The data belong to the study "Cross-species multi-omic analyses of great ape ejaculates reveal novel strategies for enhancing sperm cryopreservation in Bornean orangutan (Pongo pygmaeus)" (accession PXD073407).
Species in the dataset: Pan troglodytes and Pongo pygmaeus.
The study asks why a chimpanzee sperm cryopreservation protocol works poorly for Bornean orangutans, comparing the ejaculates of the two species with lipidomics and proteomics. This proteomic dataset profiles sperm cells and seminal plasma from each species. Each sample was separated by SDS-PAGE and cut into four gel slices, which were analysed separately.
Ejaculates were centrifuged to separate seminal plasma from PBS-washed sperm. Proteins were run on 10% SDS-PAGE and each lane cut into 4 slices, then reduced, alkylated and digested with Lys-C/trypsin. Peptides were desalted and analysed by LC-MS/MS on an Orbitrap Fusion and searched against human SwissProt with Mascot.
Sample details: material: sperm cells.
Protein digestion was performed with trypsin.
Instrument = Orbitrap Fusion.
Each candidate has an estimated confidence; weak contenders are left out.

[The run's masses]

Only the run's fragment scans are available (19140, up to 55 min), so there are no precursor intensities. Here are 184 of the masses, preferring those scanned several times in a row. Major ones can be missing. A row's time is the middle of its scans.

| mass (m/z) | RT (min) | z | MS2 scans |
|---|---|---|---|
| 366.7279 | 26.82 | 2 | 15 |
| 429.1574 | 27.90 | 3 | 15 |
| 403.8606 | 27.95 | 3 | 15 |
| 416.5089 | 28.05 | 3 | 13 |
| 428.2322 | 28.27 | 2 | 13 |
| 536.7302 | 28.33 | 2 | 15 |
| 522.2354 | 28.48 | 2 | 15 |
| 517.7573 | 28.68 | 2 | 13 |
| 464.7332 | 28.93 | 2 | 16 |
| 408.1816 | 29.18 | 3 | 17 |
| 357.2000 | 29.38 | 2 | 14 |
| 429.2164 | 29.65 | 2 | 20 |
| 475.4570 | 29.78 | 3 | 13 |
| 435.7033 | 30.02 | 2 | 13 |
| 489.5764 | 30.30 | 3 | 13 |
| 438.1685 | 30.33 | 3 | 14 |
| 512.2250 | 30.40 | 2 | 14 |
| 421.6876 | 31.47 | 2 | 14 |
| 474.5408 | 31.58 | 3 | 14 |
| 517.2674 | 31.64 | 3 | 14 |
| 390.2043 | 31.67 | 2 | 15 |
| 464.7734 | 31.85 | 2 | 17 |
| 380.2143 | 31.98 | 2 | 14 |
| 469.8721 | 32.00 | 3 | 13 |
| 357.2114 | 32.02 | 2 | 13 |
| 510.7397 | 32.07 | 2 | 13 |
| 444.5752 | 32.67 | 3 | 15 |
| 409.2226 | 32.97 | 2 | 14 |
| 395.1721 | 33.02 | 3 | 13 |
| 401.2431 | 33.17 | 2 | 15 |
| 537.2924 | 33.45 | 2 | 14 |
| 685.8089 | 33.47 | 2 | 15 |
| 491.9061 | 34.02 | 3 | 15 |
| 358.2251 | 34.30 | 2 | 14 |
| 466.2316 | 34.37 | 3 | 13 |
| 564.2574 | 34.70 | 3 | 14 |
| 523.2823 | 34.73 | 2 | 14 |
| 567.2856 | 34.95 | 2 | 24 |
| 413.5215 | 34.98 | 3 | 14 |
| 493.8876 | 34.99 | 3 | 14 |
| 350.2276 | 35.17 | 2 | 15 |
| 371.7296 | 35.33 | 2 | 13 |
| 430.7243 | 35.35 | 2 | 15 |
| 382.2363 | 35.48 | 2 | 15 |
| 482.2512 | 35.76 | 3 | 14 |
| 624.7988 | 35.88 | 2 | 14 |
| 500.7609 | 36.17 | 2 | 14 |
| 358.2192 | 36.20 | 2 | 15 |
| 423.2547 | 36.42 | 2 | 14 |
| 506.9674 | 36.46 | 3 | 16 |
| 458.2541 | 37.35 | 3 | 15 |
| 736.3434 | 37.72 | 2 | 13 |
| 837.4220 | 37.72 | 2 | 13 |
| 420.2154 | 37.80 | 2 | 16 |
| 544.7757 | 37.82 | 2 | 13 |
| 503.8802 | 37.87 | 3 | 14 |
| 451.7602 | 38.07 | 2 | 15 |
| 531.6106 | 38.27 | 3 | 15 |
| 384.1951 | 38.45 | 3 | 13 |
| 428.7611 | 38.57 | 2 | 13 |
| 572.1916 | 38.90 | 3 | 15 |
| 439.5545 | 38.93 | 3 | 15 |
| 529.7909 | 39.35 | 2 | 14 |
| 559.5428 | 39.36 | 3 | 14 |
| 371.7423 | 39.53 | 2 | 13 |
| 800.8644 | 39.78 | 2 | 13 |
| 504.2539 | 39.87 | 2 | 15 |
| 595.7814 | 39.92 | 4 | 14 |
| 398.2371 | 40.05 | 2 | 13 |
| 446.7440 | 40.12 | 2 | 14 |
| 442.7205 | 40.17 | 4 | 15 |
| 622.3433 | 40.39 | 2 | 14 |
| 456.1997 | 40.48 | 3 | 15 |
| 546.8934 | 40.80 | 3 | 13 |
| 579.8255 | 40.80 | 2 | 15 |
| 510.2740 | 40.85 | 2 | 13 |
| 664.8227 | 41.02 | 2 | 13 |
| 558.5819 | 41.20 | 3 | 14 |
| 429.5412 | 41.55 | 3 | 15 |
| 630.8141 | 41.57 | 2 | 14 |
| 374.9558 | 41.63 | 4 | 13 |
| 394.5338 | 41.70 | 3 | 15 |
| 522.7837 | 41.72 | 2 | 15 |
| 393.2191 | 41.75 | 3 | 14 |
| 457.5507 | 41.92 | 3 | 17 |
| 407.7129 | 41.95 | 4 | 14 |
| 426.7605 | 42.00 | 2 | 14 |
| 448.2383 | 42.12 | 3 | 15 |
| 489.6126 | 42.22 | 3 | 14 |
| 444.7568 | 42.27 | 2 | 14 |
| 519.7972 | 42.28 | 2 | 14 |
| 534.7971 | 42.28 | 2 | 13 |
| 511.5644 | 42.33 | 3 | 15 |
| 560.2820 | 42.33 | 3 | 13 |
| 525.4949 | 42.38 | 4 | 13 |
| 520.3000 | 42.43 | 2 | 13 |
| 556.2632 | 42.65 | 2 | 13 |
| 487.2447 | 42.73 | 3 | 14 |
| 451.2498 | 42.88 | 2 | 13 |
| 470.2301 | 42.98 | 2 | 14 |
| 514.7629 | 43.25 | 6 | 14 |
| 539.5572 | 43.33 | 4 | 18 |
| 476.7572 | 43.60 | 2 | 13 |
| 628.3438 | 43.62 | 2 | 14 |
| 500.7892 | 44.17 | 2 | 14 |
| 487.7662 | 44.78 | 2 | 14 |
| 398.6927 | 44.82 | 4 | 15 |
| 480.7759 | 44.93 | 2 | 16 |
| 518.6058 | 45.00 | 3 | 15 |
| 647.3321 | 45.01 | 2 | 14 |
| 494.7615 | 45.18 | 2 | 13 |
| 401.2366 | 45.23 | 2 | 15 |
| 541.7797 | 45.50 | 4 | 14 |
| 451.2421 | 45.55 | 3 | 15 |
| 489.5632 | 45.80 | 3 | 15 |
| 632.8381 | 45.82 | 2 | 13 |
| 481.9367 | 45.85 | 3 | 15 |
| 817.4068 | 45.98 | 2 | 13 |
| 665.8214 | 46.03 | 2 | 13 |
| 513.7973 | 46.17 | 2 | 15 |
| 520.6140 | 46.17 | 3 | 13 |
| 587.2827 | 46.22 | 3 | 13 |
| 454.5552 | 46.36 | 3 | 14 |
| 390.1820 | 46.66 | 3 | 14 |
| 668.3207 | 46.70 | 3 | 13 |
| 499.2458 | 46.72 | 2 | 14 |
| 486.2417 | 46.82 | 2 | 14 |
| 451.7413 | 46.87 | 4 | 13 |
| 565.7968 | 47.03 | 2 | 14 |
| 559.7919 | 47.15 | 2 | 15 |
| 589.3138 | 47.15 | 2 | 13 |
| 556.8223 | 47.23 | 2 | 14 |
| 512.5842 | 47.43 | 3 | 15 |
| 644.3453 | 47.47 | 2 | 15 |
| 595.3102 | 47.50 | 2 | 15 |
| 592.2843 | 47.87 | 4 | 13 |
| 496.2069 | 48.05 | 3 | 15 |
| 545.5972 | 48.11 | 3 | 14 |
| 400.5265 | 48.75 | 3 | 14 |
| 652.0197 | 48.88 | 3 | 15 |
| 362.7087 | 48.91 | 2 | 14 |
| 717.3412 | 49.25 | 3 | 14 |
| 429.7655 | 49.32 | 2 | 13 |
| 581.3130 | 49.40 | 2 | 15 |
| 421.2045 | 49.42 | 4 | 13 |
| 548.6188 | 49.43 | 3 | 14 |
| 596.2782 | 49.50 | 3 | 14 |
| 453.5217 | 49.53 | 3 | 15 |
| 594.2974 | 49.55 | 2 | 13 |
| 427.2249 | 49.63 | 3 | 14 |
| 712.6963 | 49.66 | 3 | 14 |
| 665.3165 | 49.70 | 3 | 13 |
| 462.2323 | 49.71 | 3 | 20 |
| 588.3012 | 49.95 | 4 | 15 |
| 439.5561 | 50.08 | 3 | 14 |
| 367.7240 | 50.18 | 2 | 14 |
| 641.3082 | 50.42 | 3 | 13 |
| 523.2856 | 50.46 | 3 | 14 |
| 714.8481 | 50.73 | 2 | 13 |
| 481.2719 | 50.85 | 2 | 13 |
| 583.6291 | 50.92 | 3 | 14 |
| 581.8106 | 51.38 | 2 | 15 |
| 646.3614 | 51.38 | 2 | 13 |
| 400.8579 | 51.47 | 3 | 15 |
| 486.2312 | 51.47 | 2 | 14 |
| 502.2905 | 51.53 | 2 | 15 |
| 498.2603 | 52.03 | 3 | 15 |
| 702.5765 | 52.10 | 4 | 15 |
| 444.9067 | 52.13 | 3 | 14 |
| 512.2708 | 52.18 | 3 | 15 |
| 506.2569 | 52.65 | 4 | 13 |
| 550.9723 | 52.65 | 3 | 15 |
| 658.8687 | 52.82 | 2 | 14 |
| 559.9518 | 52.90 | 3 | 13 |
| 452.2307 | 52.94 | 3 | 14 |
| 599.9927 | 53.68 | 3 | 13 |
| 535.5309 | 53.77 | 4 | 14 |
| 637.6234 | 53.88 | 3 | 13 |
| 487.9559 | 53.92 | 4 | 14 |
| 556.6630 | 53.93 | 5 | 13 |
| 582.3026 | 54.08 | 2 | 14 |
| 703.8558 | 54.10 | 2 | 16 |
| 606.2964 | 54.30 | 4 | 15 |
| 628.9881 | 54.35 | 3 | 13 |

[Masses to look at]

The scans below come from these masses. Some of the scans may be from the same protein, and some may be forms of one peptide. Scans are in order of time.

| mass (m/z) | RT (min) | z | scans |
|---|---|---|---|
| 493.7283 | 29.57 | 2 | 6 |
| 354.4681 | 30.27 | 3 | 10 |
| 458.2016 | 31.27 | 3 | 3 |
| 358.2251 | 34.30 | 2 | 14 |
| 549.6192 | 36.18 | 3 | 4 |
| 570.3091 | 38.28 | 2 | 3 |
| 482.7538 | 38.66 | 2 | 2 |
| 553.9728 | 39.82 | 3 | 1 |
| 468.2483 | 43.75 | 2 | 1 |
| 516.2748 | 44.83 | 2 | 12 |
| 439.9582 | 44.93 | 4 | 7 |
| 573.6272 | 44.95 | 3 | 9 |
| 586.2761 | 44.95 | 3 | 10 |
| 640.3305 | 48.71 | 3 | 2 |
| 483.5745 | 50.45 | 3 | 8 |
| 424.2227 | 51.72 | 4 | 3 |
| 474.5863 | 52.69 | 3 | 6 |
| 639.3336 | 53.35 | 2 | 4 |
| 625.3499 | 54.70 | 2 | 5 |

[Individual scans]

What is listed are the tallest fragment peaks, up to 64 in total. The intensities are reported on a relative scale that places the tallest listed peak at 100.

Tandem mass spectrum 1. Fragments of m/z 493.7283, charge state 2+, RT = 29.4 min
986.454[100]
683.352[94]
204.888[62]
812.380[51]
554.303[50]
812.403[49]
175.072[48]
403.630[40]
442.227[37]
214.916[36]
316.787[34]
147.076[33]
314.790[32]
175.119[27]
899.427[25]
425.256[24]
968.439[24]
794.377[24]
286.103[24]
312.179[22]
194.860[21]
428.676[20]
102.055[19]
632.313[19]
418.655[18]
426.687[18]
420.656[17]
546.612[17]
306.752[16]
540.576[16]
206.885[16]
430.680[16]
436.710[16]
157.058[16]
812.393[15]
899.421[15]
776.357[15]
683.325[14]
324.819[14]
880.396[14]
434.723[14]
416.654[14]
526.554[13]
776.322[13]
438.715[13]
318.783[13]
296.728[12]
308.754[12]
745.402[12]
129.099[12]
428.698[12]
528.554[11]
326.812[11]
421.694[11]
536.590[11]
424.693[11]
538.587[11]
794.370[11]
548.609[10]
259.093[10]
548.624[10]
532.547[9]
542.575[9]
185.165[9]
Peak identities:
m/z 102.055: immonium E
m/z 147.076: a2
m/z 157.058: b2-H2O
m/z 175.072: b2
m/z 175.119: y1
m/z 286.103: b3-H2O
m/z 312.179: y2
m/z 425.256: y3
m/z 554.303: y4
m/z 683.352: y5
m/z 794.377: y6-H2O
m/z 812.393: y6
m/z 899.421: y7
m/z 986.454: prec
Best candidate: SSEEELHR
Confidence: secure, 99%
Source protein: SERPINA5 isoform 1 (SERPINA5, A0A6D2Y2U2)

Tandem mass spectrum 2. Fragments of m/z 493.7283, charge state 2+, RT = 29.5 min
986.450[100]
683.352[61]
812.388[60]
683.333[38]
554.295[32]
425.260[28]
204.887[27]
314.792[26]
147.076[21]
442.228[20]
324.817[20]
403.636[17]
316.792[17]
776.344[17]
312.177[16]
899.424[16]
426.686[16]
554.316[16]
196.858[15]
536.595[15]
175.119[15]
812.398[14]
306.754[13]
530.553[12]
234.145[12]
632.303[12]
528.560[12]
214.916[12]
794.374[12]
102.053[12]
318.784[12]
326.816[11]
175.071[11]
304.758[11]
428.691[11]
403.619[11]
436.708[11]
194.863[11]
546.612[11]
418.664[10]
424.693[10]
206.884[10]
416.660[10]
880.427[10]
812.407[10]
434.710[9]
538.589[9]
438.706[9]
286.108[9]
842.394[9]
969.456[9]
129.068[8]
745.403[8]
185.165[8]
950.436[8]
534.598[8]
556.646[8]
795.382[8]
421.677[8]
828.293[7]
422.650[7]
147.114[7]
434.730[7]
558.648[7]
The same precursor as scan 1 and at about the same time. The peaks in common include that scan's b2, y1, y2, y3, y4, y5, y6 and y7.
Peak identities:
m/z 147.076: a2
m/z 175.071: b2
m/z 175.119: y1
m/z 286.108: b3-H2O
m/z 312.177: y2
m/z 425.260: y3
m/z 554.295: y4
m/z 683.352: y5
m/z 794.374: y6-H2O
m/z 795.382: y6-H2O iso1
m/z 812.388: y6
m/z 899.424: y7
m/z 986.450: prec
Best candidate: SSEEELHR
Confidence: secure, 99%
Source protein: SERPINA5 isoform 1 (SERPINA5, A0A6D2Y2U2)

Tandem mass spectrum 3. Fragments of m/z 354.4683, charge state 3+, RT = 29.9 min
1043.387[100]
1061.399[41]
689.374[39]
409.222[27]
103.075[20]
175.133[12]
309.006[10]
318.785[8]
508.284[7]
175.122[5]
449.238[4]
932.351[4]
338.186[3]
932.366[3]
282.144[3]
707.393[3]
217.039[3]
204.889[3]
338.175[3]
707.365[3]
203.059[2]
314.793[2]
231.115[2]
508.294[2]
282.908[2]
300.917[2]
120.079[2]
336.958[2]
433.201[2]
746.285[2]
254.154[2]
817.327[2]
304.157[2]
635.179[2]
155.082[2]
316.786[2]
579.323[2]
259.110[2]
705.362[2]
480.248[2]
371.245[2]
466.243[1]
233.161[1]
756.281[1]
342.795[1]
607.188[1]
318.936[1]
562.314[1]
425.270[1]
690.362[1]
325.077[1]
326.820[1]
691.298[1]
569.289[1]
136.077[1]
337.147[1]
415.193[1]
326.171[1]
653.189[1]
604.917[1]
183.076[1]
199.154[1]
Peak identities: none
Best candidate: unknown

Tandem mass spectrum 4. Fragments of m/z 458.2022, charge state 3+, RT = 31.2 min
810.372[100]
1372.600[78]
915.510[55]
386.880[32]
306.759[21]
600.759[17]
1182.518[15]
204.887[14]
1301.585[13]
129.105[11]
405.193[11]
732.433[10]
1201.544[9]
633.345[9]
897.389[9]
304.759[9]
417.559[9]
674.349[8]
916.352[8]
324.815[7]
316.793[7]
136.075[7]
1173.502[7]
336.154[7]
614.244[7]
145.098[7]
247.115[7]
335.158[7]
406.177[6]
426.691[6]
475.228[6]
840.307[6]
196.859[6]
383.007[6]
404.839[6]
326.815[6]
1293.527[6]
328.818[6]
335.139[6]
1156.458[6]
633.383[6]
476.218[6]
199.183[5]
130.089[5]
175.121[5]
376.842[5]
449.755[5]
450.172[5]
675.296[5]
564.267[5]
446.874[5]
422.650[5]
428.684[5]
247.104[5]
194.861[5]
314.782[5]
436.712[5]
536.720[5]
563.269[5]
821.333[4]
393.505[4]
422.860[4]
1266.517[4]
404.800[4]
Peak identities:
m/z 130.089: y1-NH3
m/z 145.098: a2
m/z 600.759: y11^2
m/z 1182.518: y11-H2O
m/z 1301.585: y12
m/z 1372.600: prec
Best candidate: ATAEQISSQTGNK + a calcium ion in place of two protons (+37.947 Da) (site open)
Confidence: outside chance, 35%
Source protein: 2,4-dienoyl-CoA reductase [(3E)-enoyl-CoA-producing], mitochondrial (DECR1, A0A2I3SQB5), if the peptide is right

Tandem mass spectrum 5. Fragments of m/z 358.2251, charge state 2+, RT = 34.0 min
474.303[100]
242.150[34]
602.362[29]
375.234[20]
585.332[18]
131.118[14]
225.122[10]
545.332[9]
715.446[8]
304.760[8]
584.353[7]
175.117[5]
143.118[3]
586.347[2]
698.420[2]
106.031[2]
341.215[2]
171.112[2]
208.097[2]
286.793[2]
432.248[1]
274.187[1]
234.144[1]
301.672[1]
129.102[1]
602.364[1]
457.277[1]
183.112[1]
Peak identities:
m/z 143.118: a2
m/z 171.112: b2
m/z 242.150: b3
m/z 341.215: b4
m/z 375.234: y3
m/z 457.277: y4-NH3
m/z 474.303: y4
m/z 545.332: y5
m/z 584.353: b6
m/z 585.332: y6-NH3
m/z 602.362: y6
m/z 715.446: prec
Best candidate: LGAVSRL
Confidence: probable, 85%
Other possibilities: LGLGSLR [outside chance, 15%]
Source protein: E3 ubiquitin-protein ligase (UBR1, K7AI33)

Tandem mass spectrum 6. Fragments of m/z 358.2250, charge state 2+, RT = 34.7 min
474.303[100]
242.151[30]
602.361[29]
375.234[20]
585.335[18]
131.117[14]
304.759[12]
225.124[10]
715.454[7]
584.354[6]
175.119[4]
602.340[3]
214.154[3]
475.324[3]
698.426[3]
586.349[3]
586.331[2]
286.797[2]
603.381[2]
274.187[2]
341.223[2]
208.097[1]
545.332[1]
Same precursor as scan 5. The peaks in common include that scan's b3, b4, b6, y3, y4, y5 and y6.
Peak identities:
m/z 214.154: a3
m/z 242.151: b3
m/z 341.223: b4
m/z 375.234: y3
m/z 474.303: y4
m/z 545.332: y5
m/z 584.354: b6
m/z 585.335: y6-NH3
m/z 602.361: y6
Best candidate: LGAVSRL
Confidence: probable, 90%
Other possibilities: LGLGSLR [outside chance, 10%]
Source protein: E3 ubiquitin-protein ligase (UBR1, K7AI33)

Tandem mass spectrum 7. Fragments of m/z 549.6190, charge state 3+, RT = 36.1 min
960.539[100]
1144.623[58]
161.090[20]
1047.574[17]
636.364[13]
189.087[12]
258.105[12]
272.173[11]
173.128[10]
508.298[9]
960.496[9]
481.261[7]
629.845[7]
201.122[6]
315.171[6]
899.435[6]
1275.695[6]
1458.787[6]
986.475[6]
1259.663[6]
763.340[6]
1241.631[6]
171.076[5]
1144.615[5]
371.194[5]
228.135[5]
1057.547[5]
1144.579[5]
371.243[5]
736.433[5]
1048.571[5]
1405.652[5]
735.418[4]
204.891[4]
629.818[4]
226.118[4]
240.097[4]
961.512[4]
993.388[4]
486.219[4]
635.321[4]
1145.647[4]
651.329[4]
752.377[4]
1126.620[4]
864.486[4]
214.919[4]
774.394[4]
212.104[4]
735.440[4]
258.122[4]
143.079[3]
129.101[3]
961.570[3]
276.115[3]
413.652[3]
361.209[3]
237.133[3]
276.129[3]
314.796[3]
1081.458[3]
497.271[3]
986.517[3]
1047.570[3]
Peak identities:
m/z 161.090: a2
m/z 171.076: b2-H2O
m/z 173.128: int SL-CO
m/z 189.087: b2
m/z 201.122: int SL
m/z 212.104: int NP
m/z 226.118: int PQ
m/z 228.135: int LN
m/z 237.133: int HV
m/z 258.105: b3-H2O
m/z 272.173: y2
m/z 276.115: b3
m/z 371.194: b4-H2O
m/z 371.243: y3
m/z 486.219: b5-NH3
m/z 508.298: y4
m/z 629.818: b12-H2O^2
m/z 629.845: y11^2
m/z 636.364: y5
m/z 735.418: y6
m/z 960.539: y8
m/z 1047.570: y9
m/z 1126.620: y10-H2O
m/z 1144.623: y10
m/z 1241.631: y11-NH3
m/z 1458.787: y13
Best candidate: TSSLNPSPQVQHVPR
Confidence: secure, 99%
Source protein: T0143862 isoform 1 (CK820_G0040903, A0A2J8K7J9)

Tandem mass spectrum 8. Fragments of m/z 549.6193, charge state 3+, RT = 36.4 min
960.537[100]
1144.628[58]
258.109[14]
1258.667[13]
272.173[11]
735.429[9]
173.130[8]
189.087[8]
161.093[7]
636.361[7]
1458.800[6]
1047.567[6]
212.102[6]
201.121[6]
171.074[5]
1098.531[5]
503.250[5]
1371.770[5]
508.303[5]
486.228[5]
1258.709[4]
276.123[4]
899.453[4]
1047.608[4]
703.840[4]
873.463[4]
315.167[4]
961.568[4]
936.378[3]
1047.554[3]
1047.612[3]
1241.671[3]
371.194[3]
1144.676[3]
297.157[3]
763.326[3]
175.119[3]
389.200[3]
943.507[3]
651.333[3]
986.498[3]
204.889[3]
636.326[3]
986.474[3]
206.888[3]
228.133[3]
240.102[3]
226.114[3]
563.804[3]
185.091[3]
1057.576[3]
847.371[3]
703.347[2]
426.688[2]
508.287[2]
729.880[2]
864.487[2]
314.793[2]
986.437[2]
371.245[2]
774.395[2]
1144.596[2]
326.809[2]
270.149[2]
The same precursor as scan 7 and at about the same time. Recurring here: scan 7's y3, y4, y5, y6, y8, y9, y10 and y13.
Peak identities:
m/z 161.093: a2
m/z 171.074: b2-H2O
m/z 175.119: y1
m/z 185.091: int PS
m/z 189.087: b2
m/z 212.102: int NP
m/z 228.133: int LN
m/z 258.109: b3-H2O
m/z 272.173: y2
m/z 276.123: b3
m/z 297.157: int SLN-H2O
m/z 315.167: int SLN
m/z 371.194: b4-H2O
m/z 371.245: y3
m/z 389.200: b4
m/z 486.228: b5-NH3
m/z 503.250: b5
m/z 508.303: y4
m/z 563.804: y10-H2O^2
m/z 636.361: y5
m/z 729.880: y13^2
m/z 735.429: y6
m/z 943.507: y8-NH3
m/z 960.537: y8
m/z 1047.567: y9
m/z 1144.628: y10
m/z 1258.667: y11
m/z 1371.770: y12
m/z 1458.800: y13
Best candidate: TSSLNPSPQVQHVPR
Confidence: secure, 99%
Source protein: T0143862 isoform 1 (CK820_G0040903, A0A2J8K7J9)

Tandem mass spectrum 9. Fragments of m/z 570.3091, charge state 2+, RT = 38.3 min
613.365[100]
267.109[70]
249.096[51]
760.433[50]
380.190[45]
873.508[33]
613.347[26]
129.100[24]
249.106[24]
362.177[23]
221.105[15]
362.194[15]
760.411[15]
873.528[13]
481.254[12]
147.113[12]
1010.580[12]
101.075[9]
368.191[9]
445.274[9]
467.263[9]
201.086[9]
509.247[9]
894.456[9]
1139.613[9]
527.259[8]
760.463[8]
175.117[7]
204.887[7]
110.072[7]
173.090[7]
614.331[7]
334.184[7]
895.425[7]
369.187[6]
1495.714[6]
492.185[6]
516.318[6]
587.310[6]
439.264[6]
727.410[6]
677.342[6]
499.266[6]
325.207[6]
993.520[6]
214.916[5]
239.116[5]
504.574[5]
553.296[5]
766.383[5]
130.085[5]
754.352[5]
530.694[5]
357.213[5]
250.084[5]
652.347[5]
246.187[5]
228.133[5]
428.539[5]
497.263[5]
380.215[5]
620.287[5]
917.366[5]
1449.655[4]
Peak identities:
m/z 110.072: immonium H
m/z 130.085: y1-NH3
m/z 147.113: y1
m/z 228.133: int QV
m/z 239.116: a2
m/z 249.096: b2-H2O
m/z 267.109: b2
m/z 357.213: y3-NH3
m/z 362.177: b3-H2O
m/z 368.191: int PAAQ
m/z 380.190: b3
m/z 445.274: y4
m/z 467.263: int PAAQV
m/z 497.263: b9^2
m/z 499.266: a4
m/z 509.247: b4-H2O
m/z 516.318: y5
m/z 527.259: b4
m/z 613.365: y6
m/z 677.342: b6-H2O
m/z 760.433: y7
m/z 766.383: b7
m/z 873.528: y8
m/z 894.456: b8
m/z 993.520: b9
m/z 1010.580: y9
m/z 1139.613: prec
Best candidate: EHLFPAAQVK
Confidence: secure, 99%
Source protein: Short-chain specific acyl-CoA dehydrogenase, mitochondrial (ACADS, H2Q719)

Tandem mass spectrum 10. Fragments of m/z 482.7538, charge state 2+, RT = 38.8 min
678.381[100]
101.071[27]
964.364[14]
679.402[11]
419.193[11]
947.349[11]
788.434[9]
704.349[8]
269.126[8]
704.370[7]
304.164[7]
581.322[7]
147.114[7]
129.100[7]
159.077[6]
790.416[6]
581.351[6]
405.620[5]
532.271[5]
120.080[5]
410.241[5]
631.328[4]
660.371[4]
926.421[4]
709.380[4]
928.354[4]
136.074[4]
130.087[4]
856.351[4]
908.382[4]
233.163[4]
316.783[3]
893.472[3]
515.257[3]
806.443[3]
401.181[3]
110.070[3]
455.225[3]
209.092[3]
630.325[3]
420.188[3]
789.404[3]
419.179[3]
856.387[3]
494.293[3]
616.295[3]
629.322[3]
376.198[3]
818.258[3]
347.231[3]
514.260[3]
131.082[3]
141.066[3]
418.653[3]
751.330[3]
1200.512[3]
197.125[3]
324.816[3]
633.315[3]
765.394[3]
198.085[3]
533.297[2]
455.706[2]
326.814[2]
Peak identities:
m/z 101.071: immonium Q
m/z 120.080: immonium F
m/z 130.087: y1-NH3
m/z 131.082: a2
m/z 141.066: b2-H2O
m/z 147.114: y1
m/z 159.077: b2
m/z 269.126: b3-H2O
m/z 347.231: y3
m/z 419.193: int PSFS
m/z 494.293: y4
m/z 581.322: y5
m/z 660.371: y6-H2O
m/z 678.381: y6
m/z 788.434: y7-H2O
m/z 789.404: y7-NH3
m/z 806.443: y7
m/z 893.472: y8
Best candidate: ASQPSFSIK
Confidence: secure, 99%
Source protein: Ciliary microtubule associated protein 1A (CIMAP1A, A0A2I3RIF3)

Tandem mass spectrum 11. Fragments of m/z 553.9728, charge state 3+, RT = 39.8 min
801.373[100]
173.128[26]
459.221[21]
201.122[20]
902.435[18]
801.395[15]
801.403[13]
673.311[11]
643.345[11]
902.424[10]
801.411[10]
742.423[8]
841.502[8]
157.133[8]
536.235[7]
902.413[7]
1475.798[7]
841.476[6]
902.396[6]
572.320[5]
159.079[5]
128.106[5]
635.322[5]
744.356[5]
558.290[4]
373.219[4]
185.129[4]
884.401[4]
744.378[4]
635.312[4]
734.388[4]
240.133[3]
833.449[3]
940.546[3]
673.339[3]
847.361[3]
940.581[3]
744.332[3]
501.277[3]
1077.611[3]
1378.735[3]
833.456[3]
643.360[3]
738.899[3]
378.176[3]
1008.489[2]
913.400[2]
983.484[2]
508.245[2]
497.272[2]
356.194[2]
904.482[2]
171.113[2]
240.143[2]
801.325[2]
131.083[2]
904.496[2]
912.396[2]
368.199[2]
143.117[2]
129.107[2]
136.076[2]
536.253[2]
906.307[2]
Peak identities:
m/z 157.133: a2
m/z 185.129: b2
m/z 356.194: y3-NH3
m/z 373.219: y3
m/z 501.277: y4
m/z 572.320: y5
m/z 643.345: y6
m/z 734.388: b15-H2O^2
m/z 742.423: y7
m/z 801.411: b8-H2O
m/z 841.476: y8
m/z 940.546: y9
m/z 1077.611: y10
m/z 1378.735: y13
m/z 1475.798: y14
Best candidate: ALPAETHVVVAAQPTR
Confidence: secure, 99%
Source protein: Actin like 9 (ACTL9, H2RE37)

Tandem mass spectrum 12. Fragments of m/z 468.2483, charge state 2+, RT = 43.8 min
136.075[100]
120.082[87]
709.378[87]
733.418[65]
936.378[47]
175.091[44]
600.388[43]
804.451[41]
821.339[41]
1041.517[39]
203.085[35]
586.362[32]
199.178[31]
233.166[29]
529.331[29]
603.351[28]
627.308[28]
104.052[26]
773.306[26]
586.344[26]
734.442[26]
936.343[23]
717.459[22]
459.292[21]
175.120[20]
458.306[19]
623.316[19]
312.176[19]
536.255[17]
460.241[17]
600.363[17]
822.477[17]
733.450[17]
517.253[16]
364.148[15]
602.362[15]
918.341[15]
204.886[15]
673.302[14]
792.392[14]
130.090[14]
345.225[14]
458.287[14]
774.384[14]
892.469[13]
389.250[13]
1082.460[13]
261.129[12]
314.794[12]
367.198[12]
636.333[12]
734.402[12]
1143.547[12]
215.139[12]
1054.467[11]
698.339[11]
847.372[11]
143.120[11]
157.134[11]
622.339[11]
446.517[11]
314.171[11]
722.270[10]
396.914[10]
Peak identities:
m/z 104.052: immonium M
m/z 120.082: immonium F
m/z 175.091: a2
m/z 203.085: b2
m/z 458.306: y4
m/z 529.331: y5
m/z 586.362: y6
m/z 733.418: y7
m/z 804.451: y8
Best candidate: MAFGAPLTK
Confidence: favoured, 70%
Source protein: Short-chain specific acyl-CoA dehydrogenase, mitochondrial (ACADS, H2Q719), if the peptide is right

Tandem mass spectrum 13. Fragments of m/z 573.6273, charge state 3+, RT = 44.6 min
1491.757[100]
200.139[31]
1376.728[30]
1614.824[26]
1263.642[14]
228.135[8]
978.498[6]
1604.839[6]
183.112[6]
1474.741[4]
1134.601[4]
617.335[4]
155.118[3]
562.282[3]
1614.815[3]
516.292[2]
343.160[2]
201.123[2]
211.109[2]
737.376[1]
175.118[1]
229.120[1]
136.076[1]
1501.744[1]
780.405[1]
Peak identities:
m/z 136.076: immonium Y
m/z 175.118: y1
m/z 200.139: a2
m/z 201.123: int LD-CO
m/z 211.109: b2-NH3
m/z 228.135: b2
m/z 229.120: int LD
m/z 343.160: b3
m/z 516.292: y4
m/z 617.335: y5
m/z 737.376: y12-H2O^2
m/z 780.405: y6
m/z 978.498: y8
m/z 1134.601: y9
m/z 1263.642: y10
m/z 1376.728: y11
m/z 1474.741: y12-NH3
m/z 1491.757: y12
m/z 1604.839: y13
Best candidate: NLDIERPTYTNLNR
Confidence: secure, 99%
Source protein: Tubulin alpha-1A chain (TUBA1A, A5A6J1) (or a close relative)

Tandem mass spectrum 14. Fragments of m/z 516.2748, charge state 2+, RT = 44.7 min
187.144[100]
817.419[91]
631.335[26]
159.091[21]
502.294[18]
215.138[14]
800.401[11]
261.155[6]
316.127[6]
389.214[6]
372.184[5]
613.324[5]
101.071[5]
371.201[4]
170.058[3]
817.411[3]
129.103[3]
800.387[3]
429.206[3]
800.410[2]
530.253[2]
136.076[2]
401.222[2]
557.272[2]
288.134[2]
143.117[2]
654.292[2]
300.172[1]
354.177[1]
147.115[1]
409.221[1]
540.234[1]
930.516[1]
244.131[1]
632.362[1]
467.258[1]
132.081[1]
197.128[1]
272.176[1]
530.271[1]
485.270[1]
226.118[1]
Peak identities:
m/z 101.071: immonium Q
m/z 129.103: y1-H2O
m/z 147.115: y1
m/z 159.091: immonium W
m/z 187.144: a2
m/z 197.128: b2-H2O
m/z 215.138: b2
m/z 244.131: y2-NH3
m/z 261.155: y2
m/z 272.176: int LW-CO
m/z 288.134: int WE-CO
m/z 300.172: int LW
m/z 316.127: int WE
m/z 371.201: y3-H2O
m/z 372.184: y3-NH3
m/z 389.214: y3
m/z 401.222: b3
m/z 409.221: y6^2
m/z 485.270: y4-NH3
m/z 502.294: y4
m/z 530.253: b4
m/z 557.272: int WEIQ
m/z 613.324: y5-H2O
m/z 631.335: y5
m/z 800.387: y6-NH3
m/z 817.419: y6
m/z 930.516: y7
Best candidate: TLWEIQNK
Confidence: secure, 99%
Source protein: L-lactate dehydrogenase (LDHAL6B, H2Q9I9)

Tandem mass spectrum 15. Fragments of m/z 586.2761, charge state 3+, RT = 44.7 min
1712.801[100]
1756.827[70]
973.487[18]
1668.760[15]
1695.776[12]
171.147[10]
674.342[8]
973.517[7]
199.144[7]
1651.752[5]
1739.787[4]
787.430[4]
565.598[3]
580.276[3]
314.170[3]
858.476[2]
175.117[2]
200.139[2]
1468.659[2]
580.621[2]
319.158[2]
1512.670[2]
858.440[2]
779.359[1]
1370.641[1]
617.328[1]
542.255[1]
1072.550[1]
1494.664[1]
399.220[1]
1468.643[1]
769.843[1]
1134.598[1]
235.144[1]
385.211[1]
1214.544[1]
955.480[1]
Peak identities:
m/z 175.117: y1
m/z 200.139: a2
m/z 580.276: prec-H2O^3
m/z 617.328: y5
m/z 1134.598: y9
m/z 1468.659: b12
m/z 1512.670: y12-NH3
m/z 1756.827: prec
Best candidate: NLDIERPTYTNLNR with a calcium ion in place of two protons (+37.947 Da); the site is not settled
Confidence: uncertain, 40%
Source protein: Tubulin alpha-1A chain (TUBA1A, A5A6J1) (or a close relative), if the peptide is right

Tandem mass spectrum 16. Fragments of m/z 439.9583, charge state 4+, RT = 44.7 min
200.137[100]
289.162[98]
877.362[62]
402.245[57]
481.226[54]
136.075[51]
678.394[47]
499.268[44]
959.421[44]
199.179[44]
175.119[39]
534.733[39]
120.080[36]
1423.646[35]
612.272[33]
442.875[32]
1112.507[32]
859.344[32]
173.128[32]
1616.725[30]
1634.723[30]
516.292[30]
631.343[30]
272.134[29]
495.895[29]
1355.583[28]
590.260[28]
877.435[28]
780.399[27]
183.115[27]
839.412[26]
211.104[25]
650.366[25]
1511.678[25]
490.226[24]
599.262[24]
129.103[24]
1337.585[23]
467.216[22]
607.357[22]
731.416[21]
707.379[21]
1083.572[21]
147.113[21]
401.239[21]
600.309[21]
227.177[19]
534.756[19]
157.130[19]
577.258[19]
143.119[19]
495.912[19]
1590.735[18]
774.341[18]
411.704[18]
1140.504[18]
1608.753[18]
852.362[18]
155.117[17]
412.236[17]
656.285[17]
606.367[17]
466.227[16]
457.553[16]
Peak identities:
m/z 136.075: immonium Y
m/z 175.119: y1
m/z 200.137: a2
m/z 211.104: b2-NH3
m/z 272.134: y2-NH3
m/z 289.162: y2
m/z 402.245: y3
m/z 499.268: y4-NH3
m/z 516.292: y4
m/z 577.258: int PTYTN
m/z 600.309: y5-NH3
m/z 612.272: b10-H2O^2
m/z 780.399: y6
m/z 959.421: b8-H2O
m/z 1112.507: a9
m/z 1140.504: b9
m/z 1337.585: b11-H2O
m/z 1355.583: b11
m/z 1511.678: y12-H2O
Best candidate: NLDIERPTYTNLNR + a potassium ion in place of a proton (+37.956 Da) (site open)
Confidence: uncertain, 40%
Source protein: Tubulin alpha-1A chain (TUBA1A, A5A6J1) (or a close relative), if the peptide is right

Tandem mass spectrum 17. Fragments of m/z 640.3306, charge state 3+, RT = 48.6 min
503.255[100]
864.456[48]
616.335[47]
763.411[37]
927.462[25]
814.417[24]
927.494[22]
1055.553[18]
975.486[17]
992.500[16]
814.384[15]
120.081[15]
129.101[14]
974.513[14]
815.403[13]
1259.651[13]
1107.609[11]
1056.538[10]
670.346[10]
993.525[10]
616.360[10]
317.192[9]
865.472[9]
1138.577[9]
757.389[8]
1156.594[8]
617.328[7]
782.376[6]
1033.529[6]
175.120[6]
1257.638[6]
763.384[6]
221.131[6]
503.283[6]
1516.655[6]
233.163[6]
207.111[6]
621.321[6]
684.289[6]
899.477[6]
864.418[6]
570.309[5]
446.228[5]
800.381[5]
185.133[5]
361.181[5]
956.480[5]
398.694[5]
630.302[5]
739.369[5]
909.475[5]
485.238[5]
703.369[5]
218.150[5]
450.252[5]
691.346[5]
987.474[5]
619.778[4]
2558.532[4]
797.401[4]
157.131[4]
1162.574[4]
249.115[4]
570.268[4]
Peak identities:
m/z 120.081: immonium F
m/z 175.120: y1
m/z 317.192: y3
m/z 398.694: b9-H2O^2
m/z 446.228: y4
m/z 485.238: y5-H2O
m/z 503.255: y5
m/z 616.335: y6
m/z 670.346: b7
m/z 739.369: b8-H2O
m/z 757.389: b8
m/z 763.411: y7
m/z 814.417: b9
m/z 864.418: b18-NH3^2
m/z 864.456: y8
m/z 909.475: b10-H2O
m/z 927.494: b10
m/z 974.513: y9-H2O
m/z 975.486: y9-NH3
m/z 992.500: y9
m/z 1055.553: b11
m/z 1138.577: b12-H2O
m/z 1156.594: b12
Best candidate: KPATSGQSGLQTFIGEAAR
Confidence: secure, 99%
Source protein: Actin like 9 (ACTL9, H2RE37)

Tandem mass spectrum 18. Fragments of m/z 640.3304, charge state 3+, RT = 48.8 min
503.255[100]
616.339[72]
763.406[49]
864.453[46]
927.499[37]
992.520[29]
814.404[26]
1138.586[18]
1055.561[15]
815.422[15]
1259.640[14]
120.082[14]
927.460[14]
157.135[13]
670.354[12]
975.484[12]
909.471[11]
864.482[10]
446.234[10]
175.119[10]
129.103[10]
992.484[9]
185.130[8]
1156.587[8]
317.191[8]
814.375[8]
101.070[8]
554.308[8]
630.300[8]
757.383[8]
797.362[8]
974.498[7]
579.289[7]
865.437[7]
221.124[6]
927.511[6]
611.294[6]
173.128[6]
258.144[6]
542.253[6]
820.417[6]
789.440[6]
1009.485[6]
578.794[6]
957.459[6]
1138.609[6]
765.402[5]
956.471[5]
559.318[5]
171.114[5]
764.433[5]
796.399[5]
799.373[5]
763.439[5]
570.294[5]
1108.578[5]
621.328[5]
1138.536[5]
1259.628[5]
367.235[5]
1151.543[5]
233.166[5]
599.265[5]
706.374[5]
The same precursor as scan 17 and at about the same time. Shared peaks include scan 17's y1, y3, y4, y5, y6, y7, y8 and y9.
Peak identities:
m/z 101.070: immonium Q
m/z 120.082: immonium F
m/z 171.114: int GL
m/z 175.119: y1
m/z 258.144: int SGL
m/z 317.191: y3
m/z 446.234: y4
m/z 503.255: y5
m/z 542.253: int PATSGQ
m/z 570.294: b12-NH3^2
m/z 578.794: b12^2
m/z 616.339: y6
m/z 670.354: b7
m/z 757.383: b8
m/z 763.406: y7
m/z 796.399: b9-H2O
m/z 814.404: b9
m/z 864.453: y8
m/z 909.471: b10-H2O
m/z 927.499: b10
m/z 974.498: y9-H2O
m/z 975.484: y9-NH3
m/z 992.520: y9
m/z 1055.561: b11
m/z 1138.586: b12-H2O
m/z 1156.587: b12
Best candidate: KPATSGQSGLQTFIGEAAR
Confidence: secure, 99%
Source protein: Actin like 9 (ACTL9, H2RE37)

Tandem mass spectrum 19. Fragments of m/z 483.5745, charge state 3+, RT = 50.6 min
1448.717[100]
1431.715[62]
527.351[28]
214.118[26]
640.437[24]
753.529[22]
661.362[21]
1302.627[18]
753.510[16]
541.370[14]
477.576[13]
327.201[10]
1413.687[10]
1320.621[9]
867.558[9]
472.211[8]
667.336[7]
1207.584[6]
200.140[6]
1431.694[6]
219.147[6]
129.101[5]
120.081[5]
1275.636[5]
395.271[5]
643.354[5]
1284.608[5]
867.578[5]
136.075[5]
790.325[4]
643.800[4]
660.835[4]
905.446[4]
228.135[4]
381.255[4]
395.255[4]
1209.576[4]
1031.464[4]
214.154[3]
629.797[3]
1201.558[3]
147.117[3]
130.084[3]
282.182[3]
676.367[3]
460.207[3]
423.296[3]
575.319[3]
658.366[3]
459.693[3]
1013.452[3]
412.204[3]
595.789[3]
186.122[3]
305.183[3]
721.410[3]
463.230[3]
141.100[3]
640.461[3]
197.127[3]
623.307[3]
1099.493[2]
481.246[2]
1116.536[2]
Peak identities:
m/z 120.081: immonium F
m/z 129.101: y1-H2O
m/z 130.084: y1-NH3
m/z 214.154: a2
m/z 305.183: y3
m/z 459.693: b7^2
m/z 477.576: prec-H2O^3
m/z 595.789: y10-NH3^2
m/z 623.307: b10^2
m/z 660.835: y11^2
m/z 790.325: b6
m/z 905.446: y8-H2O
m/z 1013.452: b8-H2O
m/z 1031.464: b8
m/z 1207.584: y10
m/z 1284.608: b11-H2O
m/z 1302.627: b11
Best candidate: QLFHPEQLITGK plus a calcium ion in place of two protons (+37.947 Da), site not determined
Confidence: uncertain, 40%
Source protein: Tubulin alpha-1A chain (TUBA1A, A5A6J1) (or a close relative), if the peptide is right

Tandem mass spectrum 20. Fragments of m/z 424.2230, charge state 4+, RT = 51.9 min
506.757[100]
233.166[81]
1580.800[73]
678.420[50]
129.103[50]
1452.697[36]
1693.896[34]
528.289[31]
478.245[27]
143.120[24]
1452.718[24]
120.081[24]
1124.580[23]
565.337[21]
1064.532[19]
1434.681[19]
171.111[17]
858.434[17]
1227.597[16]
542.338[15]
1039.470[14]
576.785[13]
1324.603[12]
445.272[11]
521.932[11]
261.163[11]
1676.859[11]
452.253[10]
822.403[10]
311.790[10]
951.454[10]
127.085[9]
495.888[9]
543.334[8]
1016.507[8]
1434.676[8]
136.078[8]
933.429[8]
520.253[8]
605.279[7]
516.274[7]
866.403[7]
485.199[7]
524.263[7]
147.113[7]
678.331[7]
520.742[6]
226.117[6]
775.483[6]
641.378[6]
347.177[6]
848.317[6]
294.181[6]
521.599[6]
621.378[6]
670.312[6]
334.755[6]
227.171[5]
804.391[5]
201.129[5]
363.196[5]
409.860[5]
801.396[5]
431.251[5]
Peak identities:
m/z 129.103: y1-H2O
m/z 136.078: immonium Y
m/z 147.113: y1
m/z 445.272: y4
m/z 524.263: y9-NH3^2
m/z 542.338: y5
m/z 576.785: b9^2
m/z 678.331: y11^2
m/z 804.391: y7-H2O
m/z 822.403: y7
m/z 933.429: y8-H2O
m/z 951.454: y8
m/z 1039.470: b8
m/z 1064.532: y9
m/z 1227.597: y10
m/z 1434.681: b12
m/z 1452.697: y12
m/z 1580.800: y13
Best candidate: LKPQYLEELPGQLK and a calcium ion in place of two protons (+37.947 Da), position not fixed by the fragments
Confidence: probable, 90%
Source protein: Glutathione S-transferase (CK820_G0043735, A0A6D2X6L8)

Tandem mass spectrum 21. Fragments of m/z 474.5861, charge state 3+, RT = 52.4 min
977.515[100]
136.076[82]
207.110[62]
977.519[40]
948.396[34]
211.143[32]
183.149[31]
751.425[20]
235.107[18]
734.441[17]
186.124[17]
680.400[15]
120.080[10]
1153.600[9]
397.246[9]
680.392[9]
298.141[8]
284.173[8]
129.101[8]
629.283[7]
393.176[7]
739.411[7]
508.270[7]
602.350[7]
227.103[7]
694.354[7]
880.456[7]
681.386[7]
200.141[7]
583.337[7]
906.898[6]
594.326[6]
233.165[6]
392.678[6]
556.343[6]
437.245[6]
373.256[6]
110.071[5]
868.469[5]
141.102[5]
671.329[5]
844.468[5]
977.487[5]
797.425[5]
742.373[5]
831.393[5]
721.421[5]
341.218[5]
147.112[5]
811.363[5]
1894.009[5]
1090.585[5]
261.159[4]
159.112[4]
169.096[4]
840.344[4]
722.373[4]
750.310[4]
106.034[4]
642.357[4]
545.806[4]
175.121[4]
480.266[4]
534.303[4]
Peak identities:
m/z 110.071: immonium H
m/z 129.101: y1-H2O
m/z 136.076: immonium Y
m/z 147.112: y1
m/z 207.110: a2
m/z 235.107: b2
m/z 284.173: y2
m/z 298.141: int PEA
m/z 480.266: y8-H2O^2
m/z 545.806: y9^2
m/z 583.337: y4
m/z 594.326: y10^2
m/z 671.329: b6
m/z 680.392: y5
m/z 694.354: int PEAPWI
m/z 742.373: b7
m/z 751.425: y6
m/z 880.456: y7
m/z 977.519: y8
m/z 1090.585: y9
Best candidate: YAPLPEAPWIHK
Confidence: secure, 99%
Source protein: CYLC1 isoform 2 (CK820_G0038399, A0A2J8KJ32)

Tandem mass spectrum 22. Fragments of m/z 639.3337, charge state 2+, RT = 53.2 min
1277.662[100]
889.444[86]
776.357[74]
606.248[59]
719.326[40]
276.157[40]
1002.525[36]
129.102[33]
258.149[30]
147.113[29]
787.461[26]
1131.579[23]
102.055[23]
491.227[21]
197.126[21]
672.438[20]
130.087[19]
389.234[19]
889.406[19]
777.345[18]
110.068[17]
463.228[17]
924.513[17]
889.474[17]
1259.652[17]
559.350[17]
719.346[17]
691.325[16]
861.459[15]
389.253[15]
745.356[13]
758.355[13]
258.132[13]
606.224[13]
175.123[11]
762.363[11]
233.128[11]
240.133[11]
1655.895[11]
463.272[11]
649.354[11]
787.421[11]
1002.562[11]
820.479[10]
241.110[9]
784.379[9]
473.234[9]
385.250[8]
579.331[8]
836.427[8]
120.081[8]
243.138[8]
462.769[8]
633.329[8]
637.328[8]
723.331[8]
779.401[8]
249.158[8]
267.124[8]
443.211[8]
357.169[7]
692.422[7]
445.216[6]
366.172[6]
Peak identities:
m/z 102.055: immonium E
m/z 129.102: y1-H2O
m/z 130.087: y1-NH3
m/z 147.113: y1
m/z 197.126: a2
m/z 258.149: y2-H2O
m/z 276.157: y2
m/z 389.234: y3
m/z 445.216: b8^2
m/z 462.769: y8^2
m/z 463.228: a4
m/z 491.227: b4
m/z 559.350: y5
m/z 606.248: b5
m/z 672.438: y6
m/z 719.346: b6
m/z 758.355: b7-H2O
m/z 776.357: b7
m/z 787.461: y7
m/z 889.444: b8
m/z 924.513: y8
m/z 1002.525: b9
m/z 1131.579: b10
Best candidate: (-17.03)-QLEHDIGIIEK
Confidence: secure, 99%
Source protein: ENKUR isoform 2 (ENKUR, A0A6D2WHM7)

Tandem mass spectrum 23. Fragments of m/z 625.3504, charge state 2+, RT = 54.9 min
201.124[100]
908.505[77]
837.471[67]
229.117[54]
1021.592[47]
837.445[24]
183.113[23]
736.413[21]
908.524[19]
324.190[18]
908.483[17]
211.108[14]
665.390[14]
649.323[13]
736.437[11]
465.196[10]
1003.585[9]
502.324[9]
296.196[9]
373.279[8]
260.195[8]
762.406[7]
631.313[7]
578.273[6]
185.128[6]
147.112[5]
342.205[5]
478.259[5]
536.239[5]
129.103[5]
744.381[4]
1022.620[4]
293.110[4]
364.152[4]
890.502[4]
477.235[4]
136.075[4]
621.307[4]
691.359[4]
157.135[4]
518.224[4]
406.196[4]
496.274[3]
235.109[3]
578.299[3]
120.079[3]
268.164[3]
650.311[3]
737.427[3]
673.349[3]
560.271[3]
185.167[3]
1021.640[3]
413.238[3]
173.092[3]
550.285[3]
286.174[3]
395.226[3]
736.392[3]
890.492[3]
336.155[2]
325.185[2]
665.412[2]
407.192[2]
Peak identities:
m/z 129.103: y1-H2O
m/z 136.075: immonium Y
m/z 147.112: y1
m/z 173.092: int AT
m/z 185.128: int IA
m/z 201.124: a2
m/z 211.108: b2-H2O
m/z 229.117: b2
m/z 235.109: int AY
m/z 260.195: y2
m/z 268.164: int IAT-H2O
m/z 286.174: int IAT
m/z 293.110: int YE
m/z 324.190: b3-H2O
m/z 336.155: int TAY
m/z 342.205: b3
m/z 364.152: int AYE
m/z 373.279: y3
m/z 395.226: b4-H2O
m/z 406.196: int YEI
m/z 407.192: int ATAY
m/z 413.238: b4
m/z 465.196: int TAYE
m/z 477.235: int AYEI
m/z 496.274: b5-H2O
m/z 502.324: y4
m/z 665.390: y5
m/z 736.413: y6
m/z 837.471: y7
m/z 890.502: y8-H2O
m/z 908.505: y8
m/z 1003.585: y9-H2O
m/z 1021.592: y9
Best candidate: EVIATAYEIIK
Confidence: secure, 99%
Source protein: L-lactate dehydrogenase (LDHAL6B, H2Q9I9)

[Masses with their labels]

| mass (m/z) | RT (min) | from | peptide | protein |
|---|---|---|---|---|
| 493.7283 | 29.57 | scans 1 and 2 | SSEEELHR | SERPINA5 |
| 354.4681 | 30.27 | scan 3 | unknown | - |
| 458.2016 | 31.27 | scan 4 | ATAEQISSQTGNK, carrying a calcium ion in place of two protons (+37.947 Da) at an undetermined site (only a guess) | DECR1, if the peptide is right |
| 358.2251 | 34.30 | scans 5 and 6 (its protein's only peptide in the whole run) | LGAVSRL | UBR1 (rests on one peptide) |
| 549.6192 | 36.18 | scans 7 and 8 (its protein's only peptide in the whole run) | TSSLNPSPQVQHVPR | T0143862 isoform 1 (A0A2J8K7J9) (rests on one peptide) |
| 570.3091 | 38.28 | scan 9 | EHLFPAAQVK | ACADS |
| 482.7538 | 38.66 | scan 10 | ASQPSFSIK | CIMAP1A |
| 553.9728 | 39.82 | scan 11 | ALPAETHVVVAAQPTR | ACTL9 |
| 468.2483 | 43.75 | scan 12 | MAFGAPLTK (uncertain) | ACADS, if the peptide is right |
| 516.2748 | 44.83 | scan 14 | TLWEIQNK | LDHAL6B |
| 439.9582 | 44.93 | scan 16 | NLDIERPTYTNLNR plus a potassium ion in place of a proton (+37.956 Da), site not determined (only a guess) | TUBA1A (or a close relative), if the peptide is right |
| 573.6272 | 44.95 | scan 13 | NLDIERPTYTNLNR | TUBA1A (or a close relative) |
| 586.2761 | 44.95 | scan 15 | NLDIERPTYTNLNR + a calcium ion in place of two protons (+37.947 Da) (site open) (only a guess) | TUBA1A (or a close relative), if the peptide is right |
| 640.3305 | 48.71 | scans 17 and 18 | KPATSGQSGLQTFIGEAAR | ACTL9 |
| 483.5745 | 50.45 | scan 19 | QLFHPEQLITGK and a calcium ion in place of two protons (+37.947 Da), position not fixed by the fragments (only a guess) | TUBA1A (or a close relative), if the peptide is right |
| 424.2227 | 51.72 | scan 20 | LKPQYLEELPGQLK, carrying a calcium ion in place of two protons (+37.947 Da) at an undetermined site | Glutathione S-transferase (A0A6D2X6L8) |
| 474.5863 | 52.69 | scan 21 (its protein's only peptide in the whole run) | YAPLPEAPWIHK | CYLC1 isoform 2 (A0A2J8KJ32) (rests on one peptide) |
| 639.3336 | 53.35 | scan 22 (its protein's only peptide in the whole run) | (-17.03)-QLEHDIGIIEK | ENKUR (rests on one peptide) |
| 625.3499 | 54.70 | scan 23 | EVIATAYEIIK | LDHAL6B |

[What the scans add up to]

- Scans 11, 17 and 18: 2 peptides of Actin like 9 (ACTL9, H2RE37). These scans cover residues 85-103 and 361-376 of its 416 residues.
- Scans 14 and 23: 2 peptides of L-lactate dehydrogenase (LDHAL6B, H2Q9I9). These scans cover residues 282-292 and 371-378 of its 381 residues.